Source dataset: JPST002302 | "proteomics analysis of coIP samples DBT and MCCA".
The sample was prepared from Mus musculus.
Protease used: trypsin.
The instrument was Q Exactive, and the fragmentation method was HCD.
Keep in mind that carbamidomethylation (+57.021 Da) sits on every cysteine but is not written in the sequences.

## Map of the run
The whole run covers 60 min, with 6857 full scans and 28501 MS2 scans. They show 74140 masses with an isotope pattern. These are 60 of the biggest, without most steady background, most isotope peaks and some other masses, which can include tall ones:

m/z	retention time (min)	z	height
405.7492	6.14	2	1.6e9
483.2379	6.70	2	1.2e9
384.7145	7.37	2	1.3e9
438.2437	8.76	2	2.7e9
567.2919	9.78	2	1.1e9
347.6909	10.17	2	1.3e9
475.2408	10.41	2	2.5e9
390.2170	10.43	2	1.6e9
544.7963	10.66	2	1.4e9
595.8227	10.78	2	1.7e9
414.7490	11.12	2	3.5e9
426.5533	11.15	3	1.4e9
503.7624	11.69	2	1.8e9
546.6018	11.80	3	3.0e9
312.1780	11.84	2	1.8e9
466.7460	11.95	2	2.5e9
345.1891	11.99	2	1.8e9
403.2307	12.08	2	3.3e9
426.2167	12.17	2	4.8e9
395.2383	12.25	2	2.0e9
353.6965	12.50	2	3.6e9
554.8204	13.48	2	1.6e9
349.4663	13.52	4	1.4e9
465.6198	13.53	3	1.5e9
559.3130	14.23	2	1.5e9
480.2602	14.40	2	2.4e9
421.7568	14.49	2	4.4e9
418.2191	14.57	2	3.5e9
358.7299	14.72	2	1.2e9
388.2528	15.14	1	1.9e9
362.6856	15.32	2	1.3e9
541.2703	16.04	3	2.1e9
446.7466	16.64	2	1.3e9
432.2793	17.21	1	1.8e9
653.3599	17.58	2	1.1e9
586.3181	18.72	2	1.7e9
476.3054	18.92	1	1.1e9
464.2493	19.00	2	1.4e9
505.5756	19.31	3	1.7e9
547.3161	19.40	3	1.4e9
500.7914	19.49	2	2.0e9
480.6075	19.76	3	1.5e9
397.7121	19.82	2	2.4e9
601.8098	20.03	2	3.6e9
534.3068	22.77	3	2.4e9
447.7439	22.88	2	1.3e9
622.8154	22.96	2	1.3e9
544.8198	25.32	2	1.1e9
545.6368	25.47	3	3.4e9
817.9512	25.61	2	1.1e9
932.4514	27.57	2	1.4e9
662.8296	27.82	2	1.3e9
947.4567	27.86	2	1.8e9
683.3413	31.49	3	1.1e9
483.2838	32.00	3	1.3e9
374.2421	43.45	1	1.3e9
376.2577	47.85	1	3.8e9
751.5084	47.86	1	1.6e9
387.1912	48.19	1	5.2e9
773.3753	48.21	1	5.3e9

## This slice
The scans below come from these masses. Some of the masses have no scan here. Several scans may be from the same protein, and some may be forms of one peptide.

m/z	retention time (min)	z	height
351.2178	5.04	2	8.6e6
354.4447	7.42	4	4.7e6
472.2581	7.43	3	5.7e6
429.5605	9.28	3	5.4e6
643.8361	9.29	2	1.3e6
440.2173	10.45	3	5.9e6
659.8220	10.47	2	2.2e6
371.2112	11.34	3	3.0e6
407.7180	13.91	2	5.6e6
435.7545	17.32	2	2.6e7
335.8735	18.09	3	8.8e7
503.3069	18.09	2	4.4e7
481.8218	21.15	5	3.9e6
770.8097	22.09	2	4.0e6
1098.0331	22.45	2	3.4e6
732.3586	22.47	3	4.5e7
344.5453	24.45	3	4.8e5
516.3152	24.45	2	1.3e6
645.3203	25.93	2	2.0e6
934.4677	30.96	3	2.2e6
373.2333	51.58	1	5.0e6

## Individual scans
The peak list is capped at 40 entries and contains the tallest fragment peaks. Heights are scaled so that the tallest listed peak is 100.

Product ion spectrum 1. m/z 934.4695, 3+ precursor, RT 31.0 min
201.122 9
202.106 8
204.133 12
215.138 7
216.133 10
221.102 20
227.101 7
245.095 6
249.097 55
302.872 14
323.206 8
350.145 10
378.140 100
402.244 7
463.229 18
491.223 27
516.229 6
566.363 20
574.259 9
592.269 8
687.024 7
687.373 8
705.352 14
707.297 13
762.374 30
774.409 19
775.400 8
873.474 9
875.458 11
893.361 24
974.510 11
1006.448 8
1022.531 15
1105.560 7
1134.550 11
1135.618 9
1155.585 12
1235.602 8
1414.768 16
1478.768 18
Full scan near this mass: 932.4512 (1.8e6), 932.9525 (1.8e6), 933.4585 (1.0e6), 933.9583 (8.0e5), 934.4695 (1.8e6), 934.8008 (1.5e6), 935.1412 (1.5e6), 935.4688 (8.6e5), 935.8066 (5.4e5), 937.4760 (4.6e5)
Top candidate: QHEITDGEITSKPMVLFLGPW(diox)SVGK
Estimated probability: 0.35
Other possibilities: none
Source protein: Sarcalumenin (Srl, Q7TQ48), if the peptide is right
Annotation: 204.133 y2 | 215.138 internal IT | 216.133 internal SK | 249.097 b2-NH3 | 378.140 b3-NH3 | 491.223 b4-NH3 | 592.269 b5-NH3 | 705.352 y6 | 707.297 b6-NH3 | 762.374 y7 | 875.458 y8 | 893.361 b8-NH3 | 1006.448 b9-NH3 | 1022.531 y9 | 1135.618 y10

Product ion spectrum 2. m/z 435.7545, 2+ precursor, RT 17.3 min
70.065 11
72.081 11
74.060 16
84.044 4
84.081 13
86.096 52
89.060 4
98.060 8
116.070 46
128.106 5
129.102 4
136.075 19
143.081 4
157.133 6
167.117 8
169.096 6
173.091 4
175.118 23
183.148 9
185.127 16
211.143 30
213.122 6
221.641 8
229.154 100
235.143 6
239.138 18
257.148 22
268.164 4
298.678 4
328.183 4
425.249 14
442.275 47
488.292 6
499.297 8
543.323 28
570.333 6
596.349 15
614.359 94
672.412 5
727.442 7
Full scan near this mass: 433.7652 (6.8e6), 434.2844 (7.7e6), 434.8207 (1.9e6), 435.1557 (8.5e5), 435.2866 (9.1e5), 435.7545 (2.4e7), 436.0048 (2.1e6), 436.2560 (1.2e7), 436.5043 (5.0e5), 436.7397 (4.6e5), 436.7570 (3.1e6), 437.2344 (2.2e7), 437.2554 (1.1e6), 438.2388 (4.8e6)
Top candidate: PTAAELLR
Estimated probability: 0.25
Other possibilities: none
Annotation: 70.065 imm P | 74.060 imm T | 84.044 imm E-H2O | 86.096 imm L/I | 175.118 y1 | 672.412 y6

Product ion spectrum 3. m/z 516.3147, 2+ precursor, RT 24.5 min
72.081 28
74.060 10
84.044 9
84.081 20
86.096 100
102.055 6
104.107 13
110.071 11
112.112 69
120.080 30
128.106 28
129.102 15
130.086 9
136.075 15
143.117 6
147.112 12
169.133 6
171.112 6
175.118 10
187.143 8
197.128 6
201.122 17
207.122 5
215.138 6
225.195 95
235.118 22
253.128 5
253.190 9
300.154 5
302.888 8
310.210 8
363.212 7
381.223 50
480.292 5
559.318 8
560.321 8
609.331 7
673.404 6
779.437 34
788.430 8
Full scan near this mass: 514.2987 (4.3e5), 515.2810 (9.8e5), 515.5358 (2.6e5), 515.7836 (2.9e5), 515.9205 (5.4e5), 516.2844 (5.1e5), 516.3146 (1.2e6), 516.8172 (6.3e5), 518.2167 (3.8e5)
Top candidate: (+26)-LIGIEVPHK
Estimated probability: 0.90
Other possibilities: none
Source protein: Sarcalumenin (Srl, Q7TQ48)
Annotation: 72.081 imm V | 84.044 imm E-H2O | 84.081 imm K-NH3 | 86.096 imm L/I | 102.055 imm E | 110.071 imm H | 112.112 a1 | 129.102 y1-H2O | 130.086 y1-NH3 | 143.117 internal IG-CO | 147.112 y1 | 169.133 internal VP-CO | 171.112 internal IG | 197.128 internal VP | 207.122 internal PH-CO | 225.195 a2 | 235.118 internal PH | 253.190 b2 | 300.154 internal GIE | 310.210 b3 | 363.212 y3-H2O | 381.223 y3 | 480.292 y4 | 609.331 y5 | 779.437 y7

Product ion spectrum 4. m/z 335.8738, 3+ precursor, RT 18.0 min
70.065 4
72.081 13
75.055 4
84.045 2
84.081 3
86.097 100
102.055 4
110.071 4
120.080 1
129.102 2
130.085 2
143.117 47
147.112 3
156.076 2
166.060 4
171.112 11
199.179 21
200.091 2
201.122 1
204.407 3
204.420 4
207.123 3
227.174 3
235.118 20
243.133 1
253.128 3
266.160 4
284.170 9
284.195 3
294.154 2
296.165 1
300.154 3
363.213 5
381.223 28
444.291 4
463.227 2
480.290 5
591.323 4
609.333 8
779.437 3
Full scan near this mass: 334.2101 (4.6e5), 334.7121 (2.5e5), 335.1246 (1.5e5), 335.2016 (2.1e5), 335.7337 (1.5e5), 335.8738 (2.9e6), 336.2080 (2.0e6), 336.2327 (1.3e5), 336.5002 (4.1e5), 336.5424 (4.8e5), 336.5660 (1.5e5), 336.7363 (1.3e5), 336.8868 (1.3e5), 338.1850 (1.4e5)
Relative to scan 3, the neutral mass is about 26.02 Da lighter. The peaks in common include that scan's y1, y3, y4, y5 and y7. Shifted by that mass: that scan's b2 to 227.174, b3 to 284.195.
Top candidate: LIGIEVPHK
Estimated probability: 0.99
Other possibilities: none
Source protein: Sarcalumenin (Srl, Q7TQ48)
Annotation: 70.065 imm P | 72.081 imm V | 84.045 imm E-H2O | 84.081 imm K-NH3 | 86.097 imm L/I | 102.055 imm E | 110.071 imm H | 129.102 y1-H2O | 130.085 y1-NH3 | 143.117 internal IG-CO | 147.112 y1 | 171.112 internal IG | 199.179 a2 | 207.123 internal PH-CO | 227.174 b2 | 235.118 internal PH | 243.133 internal IE | 266.160 y2-H2O | 284.170 y2 | 284.195 b3 | 296.165 y5-H2O++ | 300.154 internal GIE | 363.213 y3-H2O | 381.223 y3 | 463.227 internal EVPH | 480.290 y4 | 591.323 y5-H2O | 609.333 y5 | 779.437 y7

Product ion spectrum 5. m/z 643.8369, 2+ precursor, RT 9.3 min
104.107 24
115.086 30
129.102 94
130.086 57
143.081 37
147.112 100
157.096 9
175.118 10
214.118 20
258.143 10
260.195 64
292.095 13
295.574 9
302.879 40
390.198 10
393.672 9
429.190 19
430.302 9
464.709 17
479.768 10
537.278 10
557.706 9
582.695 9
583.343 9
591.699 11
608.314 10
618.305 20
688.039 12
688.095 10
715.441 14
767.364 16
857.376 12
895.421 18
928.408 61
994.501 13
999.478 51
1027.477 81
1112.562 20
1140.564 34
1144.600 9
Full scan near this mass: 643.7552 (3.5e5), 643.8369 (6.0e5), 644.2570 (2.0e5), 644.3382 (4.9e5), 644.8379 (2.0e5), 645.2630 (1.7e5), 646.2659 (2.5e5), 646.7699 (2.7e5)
Top candidate: AAADQDREAVLK
Estimated probability: 0.99
Other possibilities: none
Source protein: Atypical kinase COQ8A, mitochondrial (Coq8a, Q60936)
Annotation: 115.086 a2 | 129.102 y1-H2O | 130.086 y1-NH3 | 143.081 b2 | 147.112 y1 | 214.118 b3 | 260.195 y2 | 429.190 b8++ | 430.302 y4 | 464.709 b9++ | 479.768 y8++ | 537.278 y9++ | 608.314 y11++ | 715.441 y6 | 857.376 b8 | 928.408 b9 | 999.478 a10 | 1027.477 b10 | 1112.562 a11 | 1140.564 b11 | 1144.600 y10

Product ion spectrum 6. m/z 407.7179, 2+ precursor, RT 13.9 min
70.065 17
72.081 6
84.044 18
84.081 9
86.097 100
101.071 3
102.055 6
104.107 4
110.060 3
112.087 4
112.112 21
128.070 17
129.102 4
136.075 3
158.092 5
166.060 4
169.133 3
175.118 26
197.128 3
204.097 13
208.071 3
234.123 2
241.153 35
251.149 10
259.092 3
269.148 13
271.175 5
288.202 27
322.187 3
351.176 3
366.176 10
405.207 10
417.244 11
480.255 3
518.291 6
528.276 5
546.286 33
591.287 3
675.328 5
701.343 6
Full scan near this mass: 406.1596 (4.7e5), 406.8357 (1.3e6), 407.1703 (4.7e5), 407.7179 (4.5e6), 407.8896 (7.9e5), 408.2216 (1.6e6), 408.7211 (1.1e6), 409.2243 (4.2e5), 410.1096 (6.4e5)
Top candidate: (+26)-IEEQAAK
Estimated probability: 0.75
Other possibilities: none
Source protein: Complement C5 (C5, P06684), if the peptide is right
Annotation: 84.044 imm E-H2O | 84.081 imm K-NH3 | 86.097 imm L/I | 101.071 imm Q | 102.055 imm E | 112.112 a1 | 129.102 y1-H2O | 241.153 a2 | 259.092 internal EE | 269.148 b2 | 271.175 y3-H2O | 417.244 y4 | 528.276 y5-H2O | 546.286 y5 | 675.328 y6

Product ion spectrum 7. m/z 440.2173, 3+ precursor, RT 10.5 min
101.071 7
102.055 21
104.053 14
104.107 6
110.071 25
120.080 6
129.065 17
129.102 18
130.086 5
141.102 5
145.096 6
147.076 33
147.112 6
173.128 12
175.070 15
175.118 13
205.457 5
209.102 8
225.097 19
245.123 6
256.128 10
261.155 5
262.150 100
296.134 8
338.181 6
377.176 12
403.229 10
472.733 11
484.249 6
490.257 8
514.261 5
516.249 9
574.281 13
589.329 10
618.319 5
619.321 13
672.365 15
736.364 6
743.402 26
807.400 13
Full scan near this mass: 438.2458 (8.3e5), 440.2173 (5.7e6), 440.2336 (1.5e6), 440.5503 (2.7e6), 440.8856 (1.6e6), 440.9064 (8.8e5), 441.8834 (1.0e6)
Top candidate: SSLSHAM(ox)VIDSR
Estimated probability: 0.99
Other possibilities: none
Source protein: Sorting and assembly machinery component 50 homolog (Samm50, Q8BGH2)
Annotation: 104.053 imm M | 110.071 imm H | 147.076 a2 | 175.070 b2 | 175.118 y1 | 209.102 internal HA | 225.097 internal SH | 245.123 y2-NH3 | 262.150 y2 | 296.134 internal SHA | 338.181 internal LSH | 377.176 y3 | 472.733 y8++ | 484.249 y9-CH4SO++ | 490.257 y4 | 516.249 y9++ | 589.329 y5 | 672.365 y6-CH4SO | 736.364 y6 | 743.402 y7-CH4SO | 807.400 y7

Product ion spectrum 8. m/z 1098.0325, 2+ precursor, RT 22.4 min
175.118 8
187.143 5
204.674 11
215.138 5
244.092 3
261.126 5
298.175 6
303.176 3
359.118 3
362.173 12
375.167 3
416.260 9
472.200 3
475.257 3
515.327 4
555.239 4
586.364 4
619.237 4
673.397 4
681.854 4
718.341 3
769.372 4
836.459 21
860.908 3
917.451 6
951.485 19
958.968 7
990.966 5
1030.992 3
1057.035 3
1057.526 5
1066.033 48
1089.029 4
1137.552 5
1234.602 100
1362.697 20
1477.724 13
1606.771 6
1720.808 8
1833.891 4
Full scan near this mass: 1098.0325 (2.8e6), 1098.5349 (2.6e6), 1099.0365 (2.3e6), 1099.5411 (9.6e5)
Top candidate: TLM(ox)LNEDKPADDYSAVLQR
Estimated probability: 0.99
Other possibilities: none
Source protein: Sarcalumenin (Srl, Q7TQ48)
Annotation: 175.118 y1 | 187.143 a2 | 215.138 b2 | 244.092 internal NE | 261.126 internal LM(ox) | 298.175 b3-CH4SO | 303.176 y2 | 359.118 internal NED | 362.173 b3 | 375.167 internal M(ox)LN | 416.260 y3 | 472.200 internal LNED | 475.257 b4 | 515.327 y4 | 586.364 y5 | 673.397 y6 | 681.854 y12++ | 718.341 b6 | 769.372 b7-CH4SO | 836.459 y7 | 860.908 y15++ | 917.451 y16++ | 951.485 y8 | 958.968 y17-CH4SO++ | 990.966 y17++ | 1066.033 parent-CH4SO++ | 1089.029 parent-H2O++ | 1137.552 y10 | 1234.602 y11 | 1362.697 y12 | 1477.724 y13 | 1606.771 y14 | 1720.808 y15 | 1833.891 y16

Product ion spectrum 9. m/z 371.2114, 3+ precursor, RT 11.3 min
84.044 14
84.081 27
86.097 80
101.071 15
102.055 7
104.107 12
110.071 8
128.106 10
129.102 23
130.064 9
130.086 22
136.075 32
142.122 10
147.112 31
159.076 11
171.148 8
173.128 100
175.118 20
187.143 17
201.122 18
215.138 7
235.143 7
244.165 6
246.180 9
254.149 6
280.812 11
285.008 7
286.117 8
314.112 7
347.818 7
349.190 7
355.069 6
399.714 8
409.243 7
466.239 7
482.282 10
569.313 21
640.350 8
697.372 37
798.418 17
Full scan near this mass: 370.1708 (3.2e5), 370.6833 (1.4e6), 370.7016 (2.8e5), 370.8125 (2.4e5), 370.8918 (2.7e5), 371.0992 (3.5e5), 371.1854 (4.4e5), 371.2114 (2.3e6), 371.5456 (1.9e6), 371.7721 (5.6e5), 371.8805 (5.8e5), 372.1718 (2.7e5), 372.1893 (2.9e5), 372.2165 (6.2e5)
Top candidate: TVLTGASGHLR
Estimated probability: 0.99
Other possibilities: none
Source protein: Complement C3 (C3, P01027)
Annotation: 86.097 imm L/I | 110.071 imm H | 159.076 internal TG | 173.128 a2 | 175.118 y1 | 187.143 internal LT-CO | 201.122 b2 | 215.138 internal LT | 349.190 y7++ | 399.714 y8++ | 482.282 y4 | 569.313 y5 | 640.350 y6 | 697.372 y7 | 798.418 y8

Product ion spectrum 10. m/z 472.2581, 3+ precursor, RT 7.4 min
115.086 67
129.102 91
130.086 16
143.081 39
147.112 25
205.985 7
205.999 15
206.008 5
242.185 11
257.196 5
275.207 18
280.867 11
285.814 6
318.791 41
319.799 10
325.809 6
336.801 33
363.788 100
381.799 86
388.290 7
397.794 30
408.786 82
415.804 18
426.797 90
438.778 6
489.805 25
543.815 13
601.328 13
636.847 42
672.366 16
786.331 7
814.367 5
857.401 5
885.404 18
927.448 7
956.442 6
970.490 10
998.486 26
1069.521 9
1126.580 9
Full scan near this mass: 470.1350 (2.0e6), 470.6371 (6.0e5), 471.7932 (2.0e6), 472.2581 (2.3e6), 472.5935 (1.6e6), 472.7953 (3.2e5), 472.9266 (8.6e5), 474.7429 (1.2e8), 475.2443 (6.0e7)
Against scan 5, the neutral mass is about 128.09 Da heavier. The peaks in common include that scan's b2 and y1. Moved by the same mass, divided by the ion's charge: scan 5's y2 to 388.290 (y3 here), y8++ to 543.815 (y9++ here), y9++ to 601.328 (y10++ here), y11++ to 672.366 (y12++ here).
Top candidate: AAADQDREAVLKK
Estimated probability: 0.99
Other possibilities: none
Source protein: Atypical kinase COQ8A, mitochondrial (Coq8a, Q60936)
Annotation: 115.086 a2 | 129.102 y1-H2O | 130.086 y1-NH3 | 143.081 b2 | 147.112 y1 | 257.196 y2-H2O | 275.207 y2 | 388.290 y3 | 543.815 y9++ | 601.328 y10++ | 636.847 y11++ | 672.366 y12++

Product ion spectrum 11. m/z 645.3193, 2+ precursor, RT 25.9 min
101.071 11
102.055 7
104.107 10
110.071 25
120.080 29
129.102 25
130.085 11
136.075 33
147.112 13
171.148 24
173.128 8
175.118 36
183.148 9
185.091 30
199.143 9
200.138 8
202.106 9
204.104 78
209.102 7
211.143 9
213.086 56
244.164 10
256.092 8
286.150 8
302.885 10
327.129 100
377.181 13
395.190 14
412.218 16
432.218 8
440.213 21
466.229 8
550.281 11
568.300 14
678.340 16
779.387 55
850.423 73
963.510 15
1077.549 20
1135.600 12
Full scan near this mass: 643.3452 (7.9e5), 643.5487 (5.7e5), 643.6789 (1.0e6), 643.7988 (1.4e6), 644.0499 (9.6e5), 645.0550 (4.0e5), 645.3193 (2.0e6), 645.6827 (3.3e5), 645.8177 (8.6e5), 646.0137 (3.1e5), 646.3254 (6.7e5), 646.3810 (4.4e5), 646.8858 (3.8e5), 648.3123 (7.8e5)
Top candidate: (+26)-ADNLATQMLMR
Estimated probability: 0.85
Other possibilities: none
Source protein: Sarcalumenin (Srl, Q7TQ48)
Annotation: 101.071 imm Q | 175.118 y1 | 185.091 a2 | 213.086 b2 | 327.129 b3 | 412.218 a4 | 440.213 b4 | 550.281 y4 | 678.340 y5 | 779.387 y6 | 850.423 y7 | 963.510 y8 | 1077.549 y9

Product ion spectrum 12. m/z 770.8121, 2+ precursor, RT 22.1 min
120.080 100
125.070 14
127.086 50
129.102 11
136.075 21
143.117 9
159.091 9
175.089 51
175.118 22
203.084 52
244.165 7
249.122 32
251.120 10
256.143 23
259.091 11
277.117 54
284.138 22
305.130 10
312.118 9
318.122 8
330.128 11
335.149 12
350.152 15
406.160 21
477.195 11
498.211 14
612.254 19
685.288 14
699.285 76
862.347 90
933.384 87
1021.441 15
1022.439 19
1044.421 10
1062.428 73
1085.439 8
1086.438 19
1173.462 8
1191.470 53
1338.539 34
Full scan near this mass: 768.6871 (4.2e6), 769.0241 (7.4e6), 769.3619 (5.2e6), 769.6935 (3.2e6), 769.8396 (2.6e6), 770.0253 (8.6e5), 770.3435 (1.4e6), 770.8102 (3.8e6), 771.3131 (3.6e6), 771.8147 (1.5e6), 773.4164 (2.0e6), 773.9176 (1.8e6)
Top candidate: AMFEEAYSNYCR
Estimated probability: 0.99
Other possibilities: none
Source protein: Atypical kinase COQ8A, mitochondrial (Coq8a, Q60936)
Annotation: 120.080 imm F | 136.075 imm Y | 175.089 a2 | 175.118 y1 | 203.084 b2 | 249.122 internal FE-CO | 259.091 internal EE | 277.117 internal FE | 312.118 internal EEA-H2O | 318.122 y2-NH3 | 330.128 internal EEA | 335.149 y2 | 350.152 b3 | 406.160 internal FEE | 477.195 internal FEEA | 498.211 y3 | 612.254 y4 | 699.285 y5 | 862.347 y6 | 933.384 y7 | 1044.421 y8-H2O | 1062.428 y8 | 1173.462 y9-H2O | 1191.470 y9 | 1338.539 y10

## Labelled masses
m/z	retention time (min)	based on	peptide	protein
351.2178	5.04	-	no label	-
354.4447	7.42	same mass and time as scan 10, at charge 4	AAADQDREAVLKK	Coq8a
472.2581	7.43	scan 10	AAADQDREAVLKK	Coq8a
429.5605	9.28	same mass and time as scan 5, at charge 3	AAADQDREAVLK	Coq8a
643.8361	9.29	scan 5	AAADQDREAVLK	Coq8a
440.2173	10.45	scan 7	SSLSHAM(ox)VIDSR	Samm50
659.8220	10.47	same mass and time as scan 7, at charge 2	SSLSHAM(ox)VIDSR	Samm50
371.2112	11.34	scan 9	TVLTGASGHLR	C3
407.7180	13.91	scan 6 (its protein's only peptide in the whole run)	(+26)-IEEQAAK (uncertain)	C5, if the peptide is right (rests on one peptide)
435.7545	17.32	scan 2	PTAAELLR (only a guess)	-
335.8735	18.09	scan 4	LIGIEVPHK	Srl
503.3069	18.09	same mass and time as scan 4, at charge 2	LIGIEVPHK	Srl
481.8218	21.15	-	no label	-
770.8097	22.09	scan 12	AMFEEAYSNYCR	Coq8a
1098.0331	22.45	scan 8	TLM(ox)LNEDKPADDYSAVLQR	Srl
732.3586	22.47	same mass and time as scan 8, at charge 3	TLM(ox)LNEDKPADDYSAVLQR	Srl
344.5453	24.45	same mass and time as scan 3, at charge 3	(+26)-LIGIEVPHK	Srl
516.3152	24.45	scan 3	(+26)-LIGIEVPHK	Srl
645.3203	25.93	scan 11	(+26)-ADNLATQMLMR	Srl
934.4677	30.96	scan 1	QHEITDGEITSKPMVLFLGPW(diox)SVGK (only a guess)	Srl, if the peptide is right
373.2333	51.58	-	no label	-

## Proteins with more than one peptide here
- Scans 3, 4, 8 and 11: 3 peptides of Sarcalumenin (Srl, Q7TQ48). These scans cover residues 40-58, 172-180 and 256-266 of its 472 residues. Scan 1 may belong here too.
- Scans 5, 10 and 12: 3 peptides of Atypical kinase COQ8A, mitochondrial (Coq8a, Q60936). These scans cover residues 525-537 and 628-639 of its 645 residues.